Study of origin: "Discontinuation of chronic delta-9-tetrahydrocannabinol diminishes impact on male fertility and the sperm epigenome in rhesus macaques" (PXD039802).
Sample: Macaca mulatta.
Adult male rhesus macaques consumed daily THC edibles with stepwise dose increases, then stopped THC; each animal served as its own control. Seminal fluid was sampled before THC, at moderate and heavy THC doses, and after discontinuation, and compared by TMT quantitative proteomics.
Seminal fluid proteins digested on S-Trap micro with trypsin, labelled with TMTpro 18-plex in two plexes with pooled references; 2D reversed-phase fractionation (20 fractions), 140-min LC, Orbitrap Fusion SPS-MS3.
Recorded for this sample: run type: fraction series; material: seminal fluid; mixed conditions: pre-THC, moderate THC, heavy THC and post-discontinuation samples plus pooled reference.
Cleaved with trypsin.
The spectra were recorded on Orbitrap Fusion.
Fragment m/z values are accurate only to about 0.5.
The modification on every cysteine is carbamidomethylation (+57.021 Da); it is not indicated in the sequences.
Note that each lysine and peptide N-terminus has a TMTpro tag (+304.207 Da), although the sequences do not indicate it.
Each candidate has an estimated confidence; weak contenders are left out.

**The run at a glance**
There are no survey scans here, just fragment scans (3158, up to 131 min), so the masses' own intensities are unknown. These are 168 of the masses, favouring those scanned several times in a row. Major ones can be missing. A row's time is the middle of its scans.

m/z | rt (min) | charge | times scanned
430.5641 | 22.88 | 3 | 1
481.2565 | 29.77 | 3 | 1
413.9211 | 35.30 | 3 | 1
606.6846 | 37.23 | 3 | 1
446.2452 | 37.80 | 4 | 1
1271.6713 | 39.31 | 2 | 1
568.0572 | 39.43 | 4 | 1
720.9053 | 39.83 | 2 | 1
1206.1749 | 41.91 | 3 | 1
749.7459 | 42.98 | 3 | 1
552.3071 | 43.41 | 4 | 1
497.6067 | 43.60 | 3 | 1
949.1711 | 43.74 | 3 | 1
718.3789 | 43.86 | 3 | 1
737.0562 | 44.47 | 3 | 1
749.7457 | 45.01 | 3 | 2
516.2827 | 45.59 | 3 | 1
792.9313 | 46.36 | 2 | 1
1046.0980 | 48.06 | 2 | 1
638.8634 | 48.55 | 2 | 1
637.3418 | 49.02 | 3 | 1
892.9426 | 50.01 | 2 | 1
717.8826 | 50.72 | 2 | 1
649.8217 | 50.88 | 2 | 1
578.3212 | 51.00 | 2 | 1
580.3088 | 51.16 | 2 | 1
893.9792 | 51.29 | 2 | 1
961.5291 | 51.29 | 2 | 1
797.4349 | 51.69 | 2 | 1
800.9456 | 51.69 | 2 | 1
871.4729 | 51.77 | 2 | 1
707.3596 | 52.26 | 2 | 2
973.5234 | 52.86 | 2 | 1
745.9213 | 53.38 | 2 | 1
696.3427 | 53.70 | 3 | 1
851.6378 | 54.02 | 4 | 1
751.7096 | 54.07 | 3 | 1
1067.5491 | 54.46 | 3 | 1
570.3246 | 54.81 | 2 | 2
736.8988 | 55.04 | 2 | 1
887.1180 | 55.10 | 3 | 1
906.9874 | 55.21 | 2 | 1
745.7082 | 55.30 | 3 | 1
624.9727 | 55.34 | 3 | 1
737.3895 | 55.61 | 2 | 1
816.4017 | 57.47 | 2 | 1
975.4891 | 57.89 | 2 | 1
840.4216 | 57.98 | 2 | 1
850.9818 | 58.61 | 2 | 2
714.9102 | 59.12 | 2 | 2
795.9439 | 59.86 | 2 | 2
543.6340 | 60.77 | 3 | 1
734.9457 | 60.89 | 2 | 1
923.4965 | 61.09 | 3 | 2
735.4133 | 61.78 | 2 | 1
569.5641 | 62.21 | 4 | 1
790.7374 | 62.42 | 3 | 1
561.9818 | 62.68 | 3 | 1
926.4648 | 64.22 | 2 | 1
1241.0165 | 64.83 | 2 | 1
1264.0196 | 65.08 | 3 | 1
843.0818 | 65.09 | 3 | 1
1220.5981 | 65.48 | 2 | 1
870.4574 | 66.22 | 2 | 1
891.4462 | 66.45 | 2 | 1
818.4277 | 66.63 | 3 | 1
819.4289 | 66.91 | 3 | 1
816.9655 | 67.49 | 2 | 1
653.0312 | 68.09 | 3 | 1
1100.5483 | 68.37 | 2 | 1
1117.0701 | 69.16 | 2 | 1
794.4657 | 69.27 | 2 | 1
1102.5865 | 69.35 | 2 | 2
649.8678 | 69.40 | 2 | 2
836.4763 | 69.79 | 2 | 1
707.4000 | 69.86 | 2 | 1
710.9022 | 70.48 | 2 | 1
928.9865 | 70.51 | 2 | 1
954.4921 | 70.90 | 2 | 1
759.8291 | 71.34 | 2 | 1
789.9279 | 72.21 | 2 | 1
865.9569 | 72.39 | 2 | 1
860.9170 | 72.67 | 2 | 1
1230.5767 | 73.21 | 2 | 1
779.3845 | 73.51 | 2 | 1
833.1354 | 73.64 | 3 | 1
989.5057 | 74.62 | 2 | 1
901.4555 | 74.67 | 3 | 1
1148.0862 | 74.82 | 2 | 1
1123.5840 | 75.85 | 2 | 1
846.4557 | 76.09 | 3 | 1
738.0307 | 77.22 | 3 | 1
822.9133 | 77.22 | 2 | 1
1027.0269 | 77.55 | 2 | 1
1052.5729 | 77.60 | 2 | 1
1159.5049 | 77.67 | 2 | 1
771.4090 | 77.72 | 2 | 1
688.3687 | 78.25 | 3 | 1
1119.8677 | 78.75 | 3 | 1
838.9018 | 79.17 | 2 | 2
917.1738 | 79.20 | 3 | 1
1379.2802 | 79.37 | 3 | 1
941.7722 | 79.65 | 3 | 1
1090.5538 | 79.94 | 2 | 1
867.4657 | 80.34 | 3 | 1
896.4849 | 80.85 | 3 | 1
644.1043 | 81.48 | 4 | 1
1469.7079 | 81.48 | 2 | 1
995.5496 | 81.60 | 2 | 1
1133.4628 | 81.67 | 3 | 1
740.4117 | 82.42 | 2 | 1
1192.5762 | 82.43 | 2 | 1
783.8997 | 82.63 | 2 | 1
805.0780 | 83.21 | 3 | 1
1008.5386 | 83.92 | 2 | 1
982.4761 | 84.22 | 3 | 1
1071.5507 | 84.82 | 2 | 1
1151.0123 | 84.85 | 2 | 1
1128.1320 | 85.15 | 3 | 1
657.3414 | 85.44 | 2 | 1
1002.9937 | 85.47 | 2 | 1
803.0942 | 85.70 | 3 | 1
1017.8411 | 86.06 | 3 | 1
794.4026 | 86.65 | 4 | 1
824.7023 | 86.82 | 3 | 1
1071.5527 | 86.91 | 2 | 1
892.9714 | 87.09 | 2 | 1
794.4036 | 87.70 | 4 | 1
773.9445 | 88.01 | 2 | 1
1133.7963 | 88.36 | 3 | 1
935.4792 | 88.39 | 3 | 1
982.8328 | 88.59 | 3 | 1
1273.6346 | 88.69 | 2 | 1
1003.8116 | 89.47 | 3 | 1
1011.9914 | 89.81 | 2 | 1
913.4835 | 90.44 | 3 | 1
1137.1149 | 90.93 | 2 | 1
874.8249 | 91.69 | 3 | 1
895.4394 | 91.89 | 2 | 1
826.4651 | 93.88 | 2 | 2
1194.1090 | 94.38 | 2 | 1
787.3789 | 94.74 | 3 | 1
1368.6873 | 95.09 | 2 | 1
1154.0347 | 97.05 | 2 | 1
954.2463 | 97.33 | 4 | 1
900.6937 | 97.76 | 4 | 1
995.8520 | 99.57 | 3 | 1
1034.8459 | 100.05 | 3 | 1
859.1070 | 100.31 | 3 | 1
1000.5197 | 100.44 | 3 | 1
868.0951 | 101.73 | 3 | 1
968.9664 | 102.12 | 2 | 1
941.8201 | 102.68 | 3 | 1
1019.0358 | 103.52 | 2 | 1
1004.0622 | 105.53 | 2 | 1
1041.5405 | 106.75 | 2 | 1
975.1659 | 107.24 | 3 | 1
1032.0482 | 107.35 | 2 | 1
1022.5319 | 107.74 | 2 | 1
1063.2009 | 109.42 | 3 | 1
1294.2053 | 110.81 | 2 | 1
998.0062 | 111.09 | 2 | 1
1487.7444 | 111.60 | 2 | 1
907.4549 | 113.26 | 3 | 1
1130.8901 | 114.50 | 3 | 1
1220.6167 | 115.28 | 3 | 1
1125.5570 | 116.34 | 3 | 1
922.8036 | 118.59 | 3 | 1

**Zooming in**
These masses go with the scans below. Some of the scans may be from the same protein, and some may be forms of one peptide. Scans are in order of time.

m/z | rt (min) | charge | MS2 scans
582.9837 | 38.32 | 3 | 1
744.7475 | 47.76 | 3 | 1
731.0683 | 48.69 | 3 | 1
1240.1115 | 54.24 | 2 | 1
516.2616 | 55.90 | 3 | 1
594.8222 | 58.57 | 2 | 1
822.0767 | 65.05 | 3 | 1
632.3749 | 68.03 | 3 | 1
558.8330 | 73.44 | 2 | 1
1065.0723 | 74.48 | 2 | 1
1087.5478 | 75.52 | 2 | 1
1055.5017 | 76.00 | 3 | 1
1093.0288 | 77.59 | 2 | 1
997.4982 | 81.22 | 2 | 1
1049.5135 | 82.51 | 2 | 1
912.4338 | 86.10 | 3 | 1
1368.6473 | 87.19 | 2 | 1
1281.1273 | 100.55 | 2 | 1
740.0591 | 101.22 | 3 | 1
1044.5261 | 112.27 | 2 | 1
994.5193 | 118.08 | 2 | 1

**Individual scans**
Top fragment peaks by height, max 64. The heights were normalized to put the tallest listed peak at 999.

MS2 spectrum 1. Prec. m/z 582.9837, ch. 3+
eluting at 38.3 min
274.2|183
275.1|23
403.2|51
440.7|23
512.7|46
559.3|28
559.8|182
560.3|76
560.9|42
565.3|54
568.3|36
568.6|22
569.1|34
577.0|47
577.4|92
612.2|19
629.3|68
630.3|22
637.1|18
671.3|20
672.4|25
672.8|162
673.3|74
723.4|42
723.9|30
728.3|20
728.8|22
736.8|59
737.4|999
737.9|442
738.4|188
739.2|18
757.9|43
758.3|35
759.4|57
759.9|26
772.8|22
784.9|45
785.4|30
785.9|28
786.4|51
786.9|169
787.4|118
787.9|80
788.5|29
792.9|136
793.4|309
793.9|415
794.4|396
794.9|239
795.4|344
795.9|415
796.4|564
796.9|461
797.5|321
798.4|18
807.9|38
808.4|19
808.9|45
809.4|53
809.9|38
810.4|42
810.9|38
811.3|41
Peptide call: none found

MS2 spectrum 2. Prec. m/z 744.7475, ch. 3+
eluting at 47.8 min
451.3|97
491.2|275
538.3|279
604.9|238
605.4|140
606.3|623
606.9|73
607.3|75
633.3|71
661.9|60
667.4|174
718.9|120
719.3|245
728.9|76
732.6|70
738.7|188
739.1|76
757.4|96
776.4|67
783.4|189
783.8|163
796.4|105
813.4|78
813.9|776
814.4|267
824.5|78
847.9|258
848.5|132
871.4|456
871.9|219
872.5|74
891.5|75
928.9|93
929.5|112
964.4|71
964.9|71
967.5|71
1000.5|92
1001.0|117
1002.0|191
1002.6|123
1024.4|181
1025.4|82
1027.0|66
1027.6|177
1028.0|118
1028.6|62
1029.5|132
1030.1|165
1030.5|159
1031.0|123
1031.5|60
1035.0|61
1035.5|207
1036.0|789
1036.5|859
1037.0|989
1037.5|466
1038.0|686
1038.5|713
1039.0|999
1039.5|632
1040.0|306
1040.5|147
Peptide call: ADDLGKGGNEESK, 0.99
From: Superoxide dismutase [Cu-Zn] (SOD1, Q8HXQ0)
Peak annotations: 813.9 [y10(2+)]; 606.3 [b3]; 871.4 [y11(2+)]; 538.3 [y2]; 491.2 [b2]; 847.9 [b11(2+)]; 719.3 [b4]; 604.9 [b6(2+)]; 783.4 [b10(2+)]; 1024.4 [y7]; 667.4 [y3]; 718.9 [b9(2+)]; 929.5 [y12(2+)]; 796.4 [y4]; 451.3 [y1]; 757.4 [y9(2+)]; 1025.4 [y7 iso1]; 728.9 [y8(2+)]; 891.5 [b12(2+)]; 967.5 [y6]; 633.3 [b7(2+)]; 776.4 [b5]; 661.9 [b8(2+)]

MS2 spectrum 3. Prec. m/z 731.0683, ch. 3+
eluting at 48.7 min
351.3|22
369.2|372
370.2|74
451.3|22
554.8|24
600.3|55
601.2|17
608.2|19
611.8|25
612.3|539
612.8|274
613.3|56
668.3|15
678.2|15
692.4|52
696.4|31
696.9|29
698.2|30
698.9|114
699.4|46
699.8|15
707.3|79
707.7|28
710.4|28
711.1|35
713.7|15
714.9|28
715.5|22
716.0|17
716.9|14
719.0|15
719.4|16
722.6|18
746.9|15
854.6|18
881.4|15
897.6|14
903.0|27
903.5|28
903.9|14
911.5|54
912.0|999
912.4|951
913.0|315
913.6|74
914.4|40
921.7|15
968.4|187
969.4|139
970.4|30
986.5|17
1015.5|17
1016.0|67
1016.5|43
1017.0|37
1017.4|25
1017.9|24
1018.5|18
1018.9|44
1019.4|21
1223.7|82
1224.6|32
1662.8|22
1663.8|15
Peptide call: LKEEDPATGTGDPPR, 0.90
From: Ubiquitin carboxyl-terminal hydrolase (USP5, G7N5U1)
Peak annotations: 912.0 [b12(2+)]; 612.3 [b5(2+)]; 369.2 [y3]; 968.4 [y10]; 969.4 [y10 iso1]; 1223.7 [b5]; 370.2 [y3 iso1]; 699.4 [y7]; 1224.6 [b5 iso1]; 696.4 [b7(2+)]; 903.0 [b12-H2O(2+)]; 554.8 [b4(2+)]; 351.3 [y3-H2O]

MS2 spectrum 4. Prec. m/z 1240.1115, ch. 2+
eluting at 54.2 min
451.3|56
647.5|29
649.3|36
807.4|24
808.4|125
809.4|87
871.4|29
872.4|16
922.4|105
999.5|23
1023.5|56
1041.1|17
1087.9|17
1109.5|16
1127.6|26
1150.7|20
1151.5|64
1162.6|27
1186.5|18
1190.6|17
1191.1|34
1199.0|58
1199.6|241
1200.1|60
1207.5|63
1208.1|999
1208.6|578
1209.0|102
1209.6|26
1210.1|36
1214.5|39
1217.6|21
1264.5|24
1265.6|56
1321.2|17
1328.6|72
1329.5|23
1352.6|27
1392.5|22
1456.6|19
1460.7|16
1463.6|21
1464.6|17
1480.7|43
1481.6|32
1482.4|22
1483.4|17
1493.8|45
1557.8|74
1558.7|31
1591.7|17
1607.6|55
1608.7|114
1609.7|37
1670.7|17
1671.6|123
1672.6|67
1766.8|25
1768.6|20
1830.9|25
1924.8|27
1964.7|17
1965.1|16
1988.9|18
Peptide call: GEGTCITQNSQQCM(+15.99)LK, 0.99
From: Acrosomal vesicle protein 1 (ACRV1, F6VYA2)
Peak annotations: 1608.7 [b12]; 922.4 [b6]; 1557.8 [y10]; 1328.6 [y8]; 1151.5 [b8]; 1023.5 [b7]; 451.3 [y1]; 1265.6 [b9]; 1480.7 [b11]; 1214.5 [y7]; 1609.7 [b12 iso1]; 649.3 [b4]; 1481.6 [b11 iso1]; 1558.7 [y10 iso1]; 871.4 [y4]; 1352.6 [b10]; 1127.6 [y6]; 1830.9 [y12]; 999.5 [y5]; 1329.5 [y8 iso1]; 1463.6 [b11-NH3]; 1591.7 [b12-NH3]; 1464.6 [b11-NH3 iso1]; 1109.5 [y6-H2O]; 872.4 [y4 iso1]

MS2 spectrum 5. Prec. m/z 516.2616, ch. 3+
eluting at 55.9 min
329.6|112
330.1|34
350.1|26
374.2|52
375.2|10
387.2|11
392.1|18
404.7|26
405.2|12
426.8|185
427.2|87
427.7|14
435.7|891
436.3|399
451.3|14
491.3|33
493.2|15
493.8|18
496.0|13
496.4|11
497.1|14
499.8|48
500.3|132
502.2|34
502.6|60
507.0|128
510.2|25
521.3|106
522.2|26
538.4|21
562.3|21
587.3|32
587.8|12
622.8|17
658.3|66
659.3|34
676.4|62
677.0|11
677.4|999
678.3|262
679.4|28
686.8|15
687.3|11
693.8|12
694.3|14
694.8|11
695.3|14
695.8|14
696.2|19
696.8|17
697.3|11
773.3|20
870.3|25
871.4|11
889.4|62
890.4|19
Peptide call: WADPDHFAQR, 0.99
From: Exostosin-1 (EXT1, F7F8Y3)
Peak annotations: 677.4 [b3]; 435.7 [y7(2+)]; 678.3 [b3 iso1]; 426.8 [y7-H2O(2+)]; 329.6 [y5(2+)]; 521.3 [y4]; 658.3 [y5]; 889.4 [b5]; 374.2 [y3]; 491.3 [b1]; 587.3 [b7(2+)]; 522.2 [y4 iso1]; 870.3 [y7]; 562.3 [b2]; 890.4 [b5 iso1]; 871.4 [y7 iso1]; 375.2 [y3 iso1]

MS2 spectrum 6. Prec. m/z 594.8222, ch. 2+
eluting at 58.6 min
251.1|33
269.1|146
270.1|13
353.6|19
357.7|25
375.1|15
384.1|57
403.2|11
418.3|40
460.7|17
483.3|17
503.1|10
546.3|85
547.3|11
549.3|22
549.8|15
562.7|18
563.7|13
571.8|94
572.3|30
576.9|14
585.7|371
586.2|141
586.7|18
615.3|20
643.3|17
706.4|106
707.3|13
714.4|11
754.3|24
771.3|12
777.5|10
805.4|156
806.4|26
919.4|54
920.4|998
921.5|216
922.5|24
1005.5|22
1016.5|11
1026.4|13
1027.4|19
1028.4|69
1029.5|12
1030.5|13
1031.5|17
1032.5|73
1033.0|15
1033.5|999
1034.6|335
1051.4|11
Peptide call: LQCVDLH, 0.99
From: Prostate-specific antigen (KLK3, P33619)
Peak annotations: 1033.5 [b6]; 920.4 [b5]; 585.7 [parent-H2O(2+)]; 1034.6 [b6 iso1]; 921.5 [b5 iso1]; 805.4 [b4]; 269.1 [y2]; 706.4 [b3]; 546.3 [b2]; 384.1 [y3]; 418.3 [b1]; 251.1 [y2-H2O]; 806.4 [b4 iso1]; 754.3 [y6-NH3]; 1005.5 [a6]; 707.3 [b3 iso1]; 547.3 [b2 iso1]

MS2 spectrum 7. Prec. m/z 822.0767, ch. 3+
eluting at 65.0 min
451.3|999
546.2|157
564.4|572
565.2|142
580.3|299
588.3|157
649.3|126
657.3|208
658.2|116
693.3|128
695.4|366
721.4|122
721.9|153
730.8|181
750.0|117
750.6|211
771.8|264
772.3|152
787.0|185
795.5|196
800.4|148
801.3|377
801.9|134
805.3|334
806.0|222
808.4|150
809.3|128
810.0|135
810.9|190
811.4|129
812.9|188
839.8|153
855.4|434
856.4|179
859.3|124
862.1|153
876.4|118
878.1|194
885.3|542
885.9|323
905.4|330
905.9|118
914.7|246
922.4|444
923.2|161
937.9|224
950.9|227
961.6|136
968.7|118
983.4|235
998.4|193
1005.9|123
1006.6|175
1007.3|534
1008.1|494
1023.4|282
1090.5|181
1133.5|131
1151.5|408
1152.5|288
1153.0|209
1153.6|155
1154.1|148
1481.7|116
Compared with scan 4, the neutral mass is about 15.00 Da lighter. Recurring here: that scan's b4, b6, b7, b8 and y1.
Peptide call: GEGTCITQN(+0.98)SQQCMLK, 0.55; alternatively GEGTCITQNSQ(+0.98)QCMLK, 0.30; alternatively GEGTCITQ(+0.98)NSQQCMLK, 0.10
From: Acrosomal vesicle protein 1 (ACRV1, F6VYA2)
Peak annotations (first sequence): 451.3 [y1]; 564.4 [y2]; 885.3 [b13(2+)]; 1007.3 [b15(2+)]; 922.4 [b6]; 855.4 [y4]; 1151.5 [b8]; 695.4 [y3]; 805.3 [b12(2+)]; 1152.5 [b8 iso1]; 1023.4 [b7]; 771.8 [y10(2+)]; 983.4 [y5]; 950.9 [b14(2+)]; 657.3 [y8(2+)]; 998.4 [b15-H2O(2+)]; 856.4 [y4 iso1]; 565.2 [y2 iso1]; 1133.5 [b8-H2O]; 649.3 [b4]; 721.4 [y9(2+)]; 876.4 [b13-H2O(2+)]; 1481.7 [b11]

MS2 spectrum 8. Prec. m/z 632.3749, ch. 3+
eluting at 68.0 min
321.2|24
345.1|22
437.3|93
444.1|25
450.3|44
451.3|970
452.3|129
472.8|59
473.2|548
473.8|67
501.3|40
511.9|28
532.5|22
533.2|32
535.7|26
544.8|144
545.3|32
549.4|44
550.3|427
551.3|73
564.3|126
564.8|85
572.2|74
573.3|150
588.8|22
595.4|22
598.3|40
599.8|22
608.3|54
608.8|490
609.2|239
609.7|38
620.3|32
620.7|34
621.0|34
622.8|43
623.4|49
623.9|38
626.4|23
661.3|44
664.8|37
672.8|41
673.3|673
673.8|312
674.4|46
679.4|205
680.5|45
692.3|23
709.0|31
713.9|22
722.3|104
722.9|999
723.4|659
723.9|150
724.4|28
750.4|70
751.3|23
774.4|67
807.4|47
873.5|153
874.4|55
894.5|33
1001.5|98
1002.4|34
Peptide call: EVQLVQSGAEVK, 0.99
From: Ig-like domain-containing protein (A0A5F7ZUR1)
Peak annotations: 722.9 [b11(2+)]; 451.3 [y1]; 673.3 [b10(2+)]; 608.8 [b9(2+)]; 550.3 [y2]; 679.4 [y3]; 873.5 [b5]; 573.3 [b8(2+)]; 544.8 [b7(2+)]; 452.3 [y1 iso1]; 564.3 [b8-H2O(2+)]; 1001.5 [b6]; 437.3 [b5(2+)]; 551.3 [y2 iso1]; 750.4 [y4]; 774.4 [b4]; 874.4 [b5 iso1]; 807.4 [y5]; 680.5 [y3 iso1]; 661.3 [b3]; 501.3 [b6(2+)]; 1002.4 [b6 iso1]; 894.5 [y6]; 533.2 [b2]; 511.9 [y7(2+)]; 751.3 [y4 iso1]

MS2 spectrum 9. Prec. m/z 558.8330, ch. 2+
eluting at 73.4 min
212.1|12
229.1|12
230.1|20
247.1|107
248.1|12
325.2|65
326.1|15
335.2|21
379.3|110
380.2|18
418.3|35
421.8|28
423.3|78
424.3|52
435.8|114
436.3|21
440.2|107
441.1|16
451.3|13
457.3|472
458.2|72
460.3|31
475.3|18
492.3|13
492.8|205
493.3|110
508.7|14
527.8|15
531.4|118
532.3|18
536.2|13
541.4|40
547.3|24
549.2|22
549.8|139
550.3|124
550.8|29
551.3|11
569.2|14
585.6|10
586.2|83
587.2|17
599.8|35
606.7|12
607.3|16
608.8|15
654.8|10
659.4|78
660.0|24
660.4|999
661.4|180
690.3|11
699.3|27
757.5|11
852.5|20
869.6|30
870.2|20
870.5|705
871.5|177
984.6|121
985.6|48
Peptide call: IIEPINN, 0.99
From: Epididymal protein 3A (EDDM3A, F7AJB1)
Peak annotations: 660.4 [b3]; 870.5 [b5]; 457.3 [y4]; 661.4 [b3 iso1]; 871.5 [b5 iso1]; 549.8 [parent-H2O(2+)]; 984.6 [b6]; 531.4 [b2]; 440.2 [y4-NH3]; 247.1 [y2]; 586.2 [y5]; 458.2 [y4 iso1]; 985.6 [b6 iso1]; 418.3 [b1]; 699.3 [y6]; 852.5 [b5-H2O]; 532.3 [b2 iso1]; 587.2 [y5 iso1]; 441.1 [y4-NH3 iso1]; 757.5 [b4]

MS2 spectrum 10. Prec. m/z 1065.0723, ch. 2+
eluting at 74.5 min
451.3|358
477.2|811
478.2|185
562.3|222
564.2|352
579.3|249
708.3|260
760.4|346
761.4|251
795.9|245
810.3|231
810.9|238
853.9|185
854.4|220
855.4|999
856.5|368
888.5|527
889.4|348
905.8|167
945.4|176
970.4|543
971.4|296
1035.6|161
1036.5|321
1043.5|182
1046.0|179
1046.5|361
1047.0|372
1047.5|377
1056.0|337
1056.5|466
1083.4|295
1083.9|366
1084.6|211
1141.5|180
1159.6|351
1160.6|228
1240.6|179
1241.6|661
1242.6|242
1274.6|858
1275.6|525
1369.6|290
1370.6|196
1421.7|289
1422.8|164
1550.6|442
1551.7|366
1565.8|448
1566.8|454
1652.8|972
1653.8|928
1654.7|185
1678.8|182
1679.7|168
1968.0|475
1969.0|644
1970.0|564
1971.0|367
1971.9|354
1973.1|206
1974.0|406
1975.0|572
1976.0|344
Peptide call: GDSPVQGTIN(+0.98)FEQK, 0.99
From: Superoxide dismutase [Cu-Zn] (SOD1, Q8HXQ0)
Peak annotations: 855.4 [y4]; 1652.8 [y12]; 1653.8 [y12 iso1]; 1274.6 [b10]; 477.2 [b2]; 1241.6 [y8]; 970.4 [y5]; 888.5 [b6]; 1275.6 [b10 iso1]; 1566.8 [y11 iso1]; 1565.8 [y11]; 1550.6 [b12]; 856.5 [y4 iso1]; 1551.7 [b12 iso1]; 1046.5 [b8]; 451.3 [y1]; 564.2 [b3]; 1159.6 [b9]; 889.4 [b6 iso1]; 760.4 [b5]; 1056.0 [parent-H2O(2+)]; 971.4 [y5 iso1]; 1083.4 [y6]; 1369.6 [y9]; 1421.7 [b11]; 708.3 [y3]; 579.3 [y2]; 1242.6 [y8 iso1]; 1160.6 [b9 iso1]; 562.3 [y2-NH3]; 1370.6 [y9 iso1]; 478.2 [b2 iso1]; 1678.8 [b13]; 1141.5 [b9-H2O]; 945.4 [b7]; 1679.7 [b13 iso1]; 1422.8 [b11 iso1]

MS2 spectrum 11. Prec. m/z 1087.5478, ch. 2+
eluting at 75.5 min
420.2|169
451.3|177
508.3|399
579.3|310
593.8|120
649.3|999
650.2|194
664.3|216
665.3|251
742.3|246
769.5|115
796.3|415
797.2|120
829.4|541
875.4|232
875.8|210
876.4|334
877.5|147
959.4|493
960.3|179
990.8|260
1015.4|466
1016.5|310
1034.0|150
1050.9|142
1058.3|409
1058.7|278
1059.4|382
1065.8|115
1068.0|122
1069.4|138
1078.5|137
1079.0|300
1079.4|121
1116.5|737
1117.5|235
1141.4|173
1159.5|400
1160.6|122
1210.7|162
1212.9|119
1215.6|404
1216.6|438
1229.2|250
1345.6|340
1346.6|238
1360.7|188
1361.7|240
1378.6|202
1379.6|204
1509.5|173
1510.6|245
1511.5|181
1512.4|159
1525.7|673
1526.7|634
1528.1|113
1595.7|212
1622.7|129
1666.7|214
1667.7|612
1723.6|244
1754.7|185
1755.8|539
Peptide call: DNDFYVTGESYAGK, 0.99
From: Carboxypeptidase (CPVL, F6WTX1)
Peak annotations: 649.3 [b3]; 1116.5 [y8]; 1525.7 [y11]; 1526.7 [y11 iso1]; 829.4 [y5]; 959.4 [b5]; 1015.4 [y7]; 1216.6 [b8]; 796.3 [b4]; 1215.6 [y9]; 1159.5 [b7]; 508.3 [y2]; 1345.6 [b9]; 579.3 [y3]; 1016.5 [y7 iso1]; 742.3 [y4]; 1361.7 [y10-NH3]; 1346.6 [b9 iso1]; 1117.5 [y8 iso1]; 1666.7 [b12]; 1595.7 [b11]; 1379.6 [y10 iso1]; 1378.6 [y10]; 650.2 [b3 iso1]; 1360.7 [y10-H2O]; 960.3 [b5 iso1]; 451.3 [y1]; 1141.4 [b7-H2O]; 420.2 [b1]; 1078.5 [parent-H2O(2+)]; 1622.7 [y12-H2O]; 1160.6 [b7 iso1]; 797.2 [b4 iso1]

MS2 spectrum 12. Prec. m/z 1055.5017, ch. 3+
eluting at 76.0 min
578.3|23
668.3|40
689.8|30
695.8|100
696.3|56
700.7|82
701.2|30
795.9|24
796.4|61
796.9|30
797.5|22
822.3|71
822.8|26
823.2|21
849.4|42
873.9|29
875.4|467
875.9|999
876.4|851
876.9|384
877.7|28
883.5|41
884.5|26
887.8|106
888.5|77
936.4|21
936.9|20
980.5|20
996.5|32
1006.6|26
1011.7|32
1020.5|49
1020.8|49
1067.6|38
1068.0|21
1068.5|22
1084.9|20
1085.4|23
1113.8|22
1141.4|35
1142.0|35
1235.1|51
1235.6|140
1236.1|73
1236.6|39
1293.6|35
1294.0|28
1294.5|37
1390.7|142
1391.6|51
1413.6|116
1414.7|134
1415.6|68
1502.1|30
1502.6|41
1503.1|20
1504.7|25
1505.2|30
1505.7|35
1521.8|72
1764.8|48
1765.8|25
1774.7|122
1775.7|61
Peptide call: SADRDWYSDNEMPPEALSQGCK, 0.99
From: Alkaline phosphatase (ALPL, A0A1D5R5B1)
Peak annotations: 1390.7 [y10]; 1774.7 [b12]; 887.8 [b12(2+)]; 695.8 [y10(2+)]; 700.7 [b9(2+)]; 1521.8 [y11]; 822.3 [b11(2+)]; 796.4 [y4]; 1775.7 [b12 iso1]; 1391.6 [y10 iso1]; 1764.8 [y13]; 849.4 [b5]; 883.5 [y5]; 668.3 [y3]; 1067.6 [y7]; 1141.4 [b17(2+)]; 1293.6 [y9]; 996.5 [y6]; 1294.0 [y19(2+)]; 884.5 [y5 iso1]; 1765.8 [y13 iso1]; 1504.7 [y11-NH3]; 578.3 [b3]; 936.4 [b13(2+)]; 1084.9 [b16(2+)]

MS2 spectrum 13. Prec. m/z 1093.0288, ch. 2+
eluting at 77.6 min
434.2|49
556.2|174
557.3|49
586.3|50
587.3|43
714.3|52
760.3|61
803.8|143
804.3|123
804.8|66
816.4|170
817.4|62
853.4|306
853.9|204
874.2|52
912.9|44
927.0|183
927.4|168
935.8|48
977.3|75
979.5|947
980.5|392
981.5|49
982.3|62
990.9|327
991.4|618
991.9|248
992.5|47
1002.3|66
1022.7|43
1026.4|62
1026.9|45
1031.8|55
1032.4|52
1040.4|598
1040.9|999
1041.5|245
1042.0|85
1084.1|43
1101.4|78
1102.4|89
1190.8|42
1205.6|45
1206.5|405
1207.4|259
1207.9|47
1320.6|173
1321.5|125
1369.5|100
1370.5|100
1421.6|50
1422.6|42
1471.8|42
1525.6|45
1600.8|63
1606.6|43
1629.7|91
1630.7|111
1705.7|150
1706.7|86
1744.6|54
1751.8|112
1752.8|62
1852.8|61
Peptide call: HNPYYPEDTGQVFQVS, 0.99
From: Prostate-specific antigen (KLK3, P33619)
Peak annotations: 1040.9 [b15(2+)]; 979.5 [b5]; 991.4 [b14(2+)]; 1206.5 [y11]; 853.4 [b12(2+)]; 1207.4 [y11 iso1]; 927.0 [b13(2+)]; 556.2 [b2]; 1320.6 [b8]; 816.4 [b4]; 1705.7 [b12]; 803.8 [b11(2+)]; 1321.5 [b8 iso1]; 1630.7 [y14 iso1]; 1369.5 [y12]; 1370.5 [y12 iso1]; 1629.7 [y14]; 1706.7 [b12 iso1]; 817.4 [b4 iso1]; 1852.8 [b13]; 1421.6 [b9]; 557.3 [b2 iso1]; 1205.6 [b7]; 1606.6 [b11]; 1084.1 [parent-H2O(2+)]; 1422.6 [b9 iso1]

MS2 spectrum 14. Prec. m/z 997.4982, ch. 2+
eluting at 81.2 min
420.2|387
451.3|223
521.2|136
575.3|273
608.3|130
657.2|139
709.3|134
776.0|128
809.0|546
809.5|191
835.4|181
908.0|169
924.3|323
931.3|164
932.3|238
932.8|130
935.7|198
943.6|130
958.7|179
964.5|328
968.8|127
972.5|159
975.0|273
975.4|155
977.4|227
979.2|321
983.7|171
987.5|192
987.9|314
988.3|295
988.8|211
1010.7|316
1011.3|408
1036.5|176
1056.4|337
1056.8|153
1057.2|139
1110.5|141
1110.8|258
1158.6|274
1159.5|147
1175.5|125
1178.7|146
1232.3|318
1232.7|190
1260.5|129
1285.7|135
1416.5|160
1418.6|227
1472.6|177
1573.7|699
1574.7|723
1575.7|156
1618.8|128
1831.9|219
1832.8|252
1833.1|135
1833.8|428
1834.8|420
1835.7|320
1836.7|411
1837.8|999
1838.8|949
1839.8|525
Peptide call: DTSTSTAYMELNSLR selected as M+1, 0.35
From: IGHV1-200*01 (IGHV1-200, A0AA48P9N1), if the peptide is right
Peak annotations: 1574.7 [y14 iso1]; 1573.7 [y14]; 420.2 [b1]; 987.9 [parent-H2O(2+)]; 1472.6 [y13]; 521.2 [b2]; 709.3 [b4]; 608.3 [b3]; 1618.8 [b12]

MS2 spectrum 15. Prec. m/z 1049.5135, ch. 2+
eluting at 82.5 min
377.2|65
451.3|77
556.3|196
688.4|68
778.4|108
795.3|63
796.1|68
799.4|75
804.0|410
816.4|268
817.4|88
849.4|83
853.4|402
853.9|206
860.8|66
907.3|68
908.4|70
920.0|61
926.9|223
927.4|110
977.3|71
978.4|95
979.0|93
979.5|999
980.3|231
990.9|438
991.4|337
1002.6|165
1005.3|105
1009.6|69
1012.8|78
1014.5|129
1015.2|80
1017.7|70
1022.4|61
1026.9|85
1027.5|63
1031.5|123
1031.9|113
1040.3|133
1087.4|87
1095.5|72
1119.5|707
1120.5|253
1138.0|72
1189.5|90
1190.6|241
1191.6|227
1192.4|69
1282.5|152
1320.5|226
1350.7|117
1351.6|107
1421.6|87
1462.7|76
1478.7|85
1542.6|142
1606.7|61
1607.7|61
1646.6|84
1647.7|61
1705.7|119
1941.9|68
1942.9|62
Against scan 13, this peptide measures about 87.03 Da lighter. Shared peaks include that scan's b5, b8, b9, b11, b11(2+), b12, b12(2+) and b13(2+). Shifted by that mass: scan 13's y11 to 1119.5 (y10 here), y12 to 1282.5 (y11 here), y14 to 1542.6 (y13 here).
Peptide call: HNPYYPEDTGQVFQV, 0.98
From: Prostate-specific antigen (KLK3, P33619)
Peak annotations: 979.5 [b5]; 1119.5 [y10]; 990.9 [b14(2+)]; 804.0 [b11(2+)]; 853.4 [b12(2+)]; 816.4 [b4]; 1120.5 [y10 iso1]; 980.3 [b5 iso1]; 1320.5 [b8]; 926.9 [b13(2+)]; 556.3 [b2]; 1282.5 [y11]; 1542.6 [y13]; 1040.3 [parent-H2O(2+)]; 1705.7 [b12]; 778.4 [y7]; 817.4 [b4 iso1]; 1421.6 [b9]; 1478.7 [b10]; 799.4 [b4-NH3]; 1607.7 [b11 iso1]; 1022.4 [y9]; 1606.7 [b11]

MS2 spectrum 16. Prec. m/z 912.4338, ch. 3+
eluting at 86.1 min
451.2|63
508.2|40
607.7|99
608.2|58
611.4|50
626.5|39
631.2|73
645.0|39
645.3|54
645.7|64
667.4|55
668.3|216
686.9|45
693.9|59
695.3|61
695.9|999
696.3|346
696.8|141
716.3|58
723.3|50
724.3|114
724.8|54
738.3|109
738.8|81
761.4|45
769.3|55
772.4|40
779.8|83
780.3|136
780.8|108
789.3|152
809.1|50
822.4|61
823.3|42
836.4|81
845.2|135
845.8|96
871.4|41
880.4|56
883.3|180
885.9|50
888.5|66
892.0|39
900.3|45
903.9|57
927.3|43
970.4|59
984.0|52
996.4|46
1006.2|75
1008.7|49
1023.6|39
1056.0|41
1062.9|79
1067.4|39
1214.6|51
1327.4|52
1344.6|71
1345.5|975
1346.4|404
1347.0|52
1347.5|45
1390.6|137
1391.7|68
Compared with scan 12, this peptide measures about 429.20 Da lighter. Shared peaks include that scan's y3, y5, y6, y10 and y10(2+). Shifted by that mass, divided by the ion's charge: scan 12's b11(2+) to 607.7 (b7(2+) here), b12 to 1345.5 (b8 here).
Peptide call: DWYSDNEMPPEALSQGCK, 0.99
From: Alkaline phosphatase (ALPL, A0A1D5R5B1)
Peak annotations: 695.9 [y10(2+)]; 1345.5 [b8]; 1346.4 [b8 iso1]; 668.3 [y3]; 883.3 [y5]; 1390.6 [y10]; 607.7 [b7(2+)]; 1062.9 [b16(2+)]; 1391.7 [y10 iso1]; 451.2 [y1]; 970.4 [b14(2+)]; 769.3 [b3]; 984.0 [y15(2+)]; 1214.6 [b7]; 611.4 [y2]; 996.4 [y6]

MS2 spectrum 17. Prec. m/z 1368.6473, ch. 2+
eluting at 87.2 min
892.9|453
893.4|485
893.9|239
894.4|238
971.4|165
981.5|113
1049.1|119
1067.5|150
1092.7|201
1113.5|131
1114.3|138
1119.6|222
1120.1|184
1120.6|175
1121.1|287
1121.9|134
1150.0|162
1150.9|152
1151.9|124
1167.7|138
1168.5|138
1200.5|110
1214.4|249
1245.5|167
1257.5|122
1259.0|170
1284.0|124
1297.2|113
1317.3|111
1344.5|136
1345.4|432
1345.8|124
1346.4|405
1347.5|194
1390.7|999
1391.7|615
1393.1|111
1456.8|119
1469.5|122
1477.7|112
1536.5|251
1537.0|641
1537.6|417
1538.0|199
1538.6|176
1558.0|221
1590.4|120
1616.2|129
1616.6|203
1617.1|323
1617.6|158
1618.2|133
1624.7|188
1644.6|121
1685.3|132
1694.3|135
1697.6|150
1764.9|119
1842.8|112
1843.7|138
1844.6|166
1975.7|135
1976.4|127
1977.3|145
Peptide call: DWYSDNEMPPEALSQGCK selected as M+1, 0.25
From: Alkaline phosphatase (ALPL, A0A1D5R5B1), if the peptide is right
Peak annotations: 1390.7 [y10]; 1391.7 [y10 iso1]; 1345.4 [b8]; 1214.4 [b7]; 971.4 [b5]; 1067.5 [y7 or b6-H2O]; 1764.9 [y13]

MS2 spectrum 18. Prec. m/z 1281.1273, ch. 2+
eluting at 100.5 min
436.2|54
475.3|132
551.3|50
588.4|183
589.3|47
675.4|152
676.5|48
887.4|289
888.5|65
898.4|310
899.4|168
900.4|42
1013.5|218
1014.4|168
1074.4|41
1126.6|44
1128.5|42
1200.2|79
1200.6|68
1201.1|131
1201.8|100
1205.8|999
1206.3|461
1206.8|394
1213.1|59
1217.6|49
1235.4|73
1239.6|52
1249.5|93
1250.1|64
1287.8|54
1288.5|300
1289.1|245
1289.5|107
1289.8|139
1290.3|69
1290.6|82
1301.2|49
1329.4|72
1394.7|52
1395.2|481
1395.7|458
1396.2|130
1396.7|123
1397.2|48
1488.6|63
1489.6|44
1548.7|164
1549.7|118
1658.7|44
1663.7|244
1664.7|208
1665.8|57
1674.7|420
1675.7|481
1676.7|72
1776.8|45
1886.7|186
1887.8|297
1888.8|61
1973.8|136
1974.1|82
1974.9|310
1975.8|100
Peptide call: AVISPDGECSIDDLSFYVNR, 0.99
From: A-kinase anchor protein 4 (AKAP4, A0A5K1UHV7)
Peak annotations: 1675.7 [y14 iso1]; 1674.7 [y14]; 898.4 [y7]; 887.4 [b6]; 1663.7 [b13]; 1013.5 [y8]; 1664.7 [b13 iso1]; 1886.7 [y16]; 588.4 [b3]; 1014.4 [y8 iso1]; 899.4 [y7 iso1]; 1548.7 [b12]; 675.4 [b4]; 1973.8 [y17]; 475.3 [b2]; 1549.7 [b12 iso1]; 888.5 [b6 iso1]; 1488.6 [y12]; 551.3 [y4]; 676.5 [b4 iso1]; 589.3 [b3 iso1]; 1776.8 [b14]; 1489.6 [y12 iso1]; 1128.5 [y9]

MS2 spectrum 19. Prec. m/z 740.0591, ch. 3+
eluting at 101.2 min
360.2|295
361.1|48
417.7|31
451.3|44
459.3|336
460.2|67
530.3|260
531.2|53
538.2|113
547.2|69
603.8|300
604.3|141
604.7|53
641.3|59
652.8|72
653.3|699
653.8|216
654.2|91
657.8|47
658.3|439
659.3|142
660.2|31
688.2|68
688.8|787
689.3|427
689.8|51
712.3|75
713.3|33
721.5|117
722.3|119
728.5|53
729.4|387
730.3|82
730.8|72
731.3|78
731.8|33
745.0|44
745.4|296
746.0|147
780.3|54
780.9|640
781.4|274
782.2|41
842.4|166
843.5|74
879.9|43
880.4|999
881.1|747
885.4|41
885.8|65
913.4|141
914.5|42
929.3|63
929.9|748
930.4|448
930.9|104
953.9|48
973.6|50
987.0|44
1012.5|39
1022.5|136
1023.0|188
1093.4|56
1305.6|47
Peptide call: NEEDATELVALAQAVNAR, 0.99
From: Ubiquitin-like modifier-activating enzyme 1 (UBA1, A0A5F8A1T9)
Peak annotations: 880.4 [b14(2+)]; 688.8 [b10(2+)]; 929.9 [b15(2+)]; 653.3 [b9(2+)]; 780.9 [b12(2+)]; 658.3 [y6]; 729.4 [y7]; 459.3 [y4]; 603.8 [b8(2+)]; 745.4 [b11(2+)]; 360.2 [y3]; 530.3 [y5]; 1023.0 [b17(2+)]; 842.4 [y8]; 913.4 [y9]; 730.3 [y7 iso1]; 712.3 [y7-NH3]; 843.5 [y8 iso1]; 460.2 [y4 iso1]; 641.3 [y6-NH3]; 1093.4 [b7]; 361.1 [y3 iso1]; 1305.6 [b9]; 987.0 [b16(2+)]; 914.5 [y9 iso1]; 1012.5 [y10]; 713.3 [y7-NH3 iso1]

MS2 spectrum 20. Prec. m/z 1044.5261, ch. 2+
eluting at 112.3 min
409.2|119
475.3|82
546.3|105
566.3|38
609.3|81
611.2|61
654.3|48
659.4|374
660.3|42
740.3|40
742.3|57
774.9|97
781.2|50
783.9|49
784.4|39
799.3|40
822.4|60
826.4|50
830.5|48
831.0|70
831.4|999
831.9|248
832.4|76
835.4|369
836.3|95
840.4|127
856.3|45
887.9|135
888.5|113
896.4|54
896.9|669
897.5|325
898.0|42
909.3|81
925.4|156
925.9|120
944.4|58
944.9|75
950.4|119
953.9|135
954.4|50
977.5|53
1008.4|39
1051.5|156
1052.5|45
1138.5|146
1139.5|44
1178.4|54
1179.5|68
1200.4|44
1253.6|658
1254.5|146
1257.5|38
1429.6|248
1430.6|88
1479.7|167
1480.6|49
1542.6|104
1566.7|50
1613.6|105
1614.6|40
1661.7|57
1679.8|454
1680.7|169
Peptide call: GIAIGDGYSDPESIIGGY, 0.99
From: Carboxypeptidase (CPVL, F6WTX1)
Peak annotations: 831.4 [b6]; 1253.6 [b10]; 1679.8 [b14]; 659.4 [b4]; 835.4 [y8]; 1429.6 [y14]; 1680.7 [b14 iso1]; 1479.7 [b12]; 1051.5 [b8]; 1254.5 [b10 iso1]; 1138.5 [b9]; 950.4 [y9]; 409.2 [y4]; 888.5 [b7]; 546.3 [b3]; 1613.6 [y16]; 1542.6 [y15]; 836.3 [y8 iso1]; 1430.6 [y14 iso1]; 475.3 [b2]; 609.3 [y6]; 1661.7 [b14-H2O]; 1566.7 [b13]; 1480.6 [b12 iso1]; 1052.5 [b8 iso1]; 1139.5 [b9 iso1]; 1200.4 [y11]; 660.3 [b4 iso1]; 1614.6 [y16 iso1]; 1257.5 [y12]

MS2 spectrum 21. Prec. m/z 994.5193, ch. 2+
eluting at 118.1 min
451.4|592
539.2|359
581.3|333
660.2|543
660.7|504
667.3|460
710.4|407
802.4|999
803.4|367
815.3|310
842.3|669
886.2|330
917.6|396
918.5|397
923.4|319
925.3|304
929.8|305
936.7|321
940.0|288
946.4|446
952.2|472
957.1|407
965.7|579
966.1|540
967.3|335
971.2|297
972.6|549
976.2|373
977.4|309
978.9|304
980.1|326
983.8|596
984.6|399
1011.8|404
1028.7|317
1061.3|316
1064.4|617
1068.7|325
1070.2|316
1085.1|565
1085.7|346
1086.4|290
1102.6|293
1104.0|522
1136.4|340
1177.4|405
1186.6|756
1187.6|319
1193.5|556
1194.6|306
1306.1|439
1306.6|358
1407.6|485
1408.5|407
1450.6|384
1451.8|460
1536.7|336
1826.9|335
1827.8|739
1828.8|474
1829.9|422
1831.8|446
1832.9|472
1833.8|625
Peptide call: FETIEFDESAGAVLR, 0.90
From: Receptor-type tyrosine-protein phosphatase S (PTPRS, F7HGA1)
Peak annotations: 802.4 [y8]; 1186.6 [b7]; 1064.4 [y10]; 1193.5 [y11]; 1407.6 [y13]; 1408.5 [y13 iso1]; 917.6 [y9]; 803.4 [y8 iso1]; 1306.6 [y12]; 1536.7 [y14]; 581.3 [b2]; 1187.6 [b7 iso1]; 1194.6 [y11 iso1]

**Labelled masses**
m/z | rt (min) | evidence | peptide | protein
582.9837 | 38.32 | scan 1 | unknown | -
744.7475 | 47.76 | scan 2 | ADDLGKGGNEESK | SOD1
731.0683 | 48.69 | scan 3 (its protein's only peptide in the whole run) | LKEEDPATGTGDPPR | USP5 (rests on one peptide)
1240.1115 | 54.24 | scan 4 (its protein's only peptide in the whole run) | GEGTCITQNSQQCM(+15.99)LK | ACRV1 (rests on one peptide)
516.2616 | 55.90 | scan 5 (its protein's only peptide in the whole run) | WADPDHFAQR | EXT1 (rests on one peptide)
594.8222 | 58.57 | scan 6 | LQCVDLH | KLK3
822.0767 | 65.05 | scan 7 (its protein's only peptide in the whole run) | GEGTCITQN(+0.98)SQQCMLK (site uncertain) | ACRV1 (rests on one peptide)
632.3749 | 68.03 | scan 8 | EVQLVQSGAEVK | Ig-like domain-containing protein (A0A5F7ZUR1)
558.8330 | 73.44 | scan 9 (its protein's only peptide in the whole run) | IIEPINN | EDDM3A (rests on one peptide)
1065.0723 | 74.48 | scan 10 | GDSPVQGTIN(+0.98)FEQK | SOD1
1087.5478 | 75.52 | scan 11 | DNDFYVTGESYAGK | CPVL
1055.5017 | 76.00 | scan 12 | SADRDWYSDNEMPPEALSQGCK | ALPL
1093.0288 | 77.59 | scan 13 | HNPYYPEDTGQVFQVS | KLK3
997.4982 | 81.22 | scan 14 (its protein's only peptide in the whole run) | DTSTSTAYMELNSLR selected as M+1 (only a guess) | IGHV1-200, if the peptide is right (rests on one peptide)
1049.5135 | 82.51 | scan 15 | HNPYYPEDTGQVFQV | KLK3
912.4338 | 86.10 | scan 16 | DWYSDNEMPPEALSQGCK | ALPL
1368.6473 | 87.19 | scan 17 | DWYSDNEMPPEALSQGCK selected as M+1 (only a guess) | ALPL, if the peptide is right
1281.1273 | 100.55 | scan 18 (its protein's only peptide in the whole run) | AVISPDGECSIDDLSFYVNR | AKAP4 (rests on one peptide)
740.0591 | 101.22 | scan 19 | NEEDATELVALAQAVNAR | UBA1
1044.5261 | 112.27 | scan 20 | GIAIGDGYSDPESIIGGY | CPVL
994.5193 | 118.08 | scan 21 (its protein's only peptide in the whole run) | FETIEFDESAGAVLR | PTPRS (rests on one peptide)

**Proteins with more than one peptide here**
- Scans 2 and 10: 2 peptides of Superoxide dismutase [Cu-Zn] (SOD1, Q8HXQ0). These scans cover residues 11-24 and 124-136 of its 154 residues.
- Scans 6, 13 and 15: 3 peptides of Prostate-specific antigen (KLK3, P33619). These scans cover residues 78-93 and 171-177 of its 261 residues.
- Scans 11 and 20: 2 peptides of Carboxypeptidase (CPVL, F6WTX1). These scans cover residues 195-208 and 232-249 of its 490 residues.
- Scans 12 and 16: 2 peptides of Alkaline phosphatase (ALPL, A0A1D5R5B1). These scans cover residues 181-202 of its 524 residues. Scan 17 may belong here too.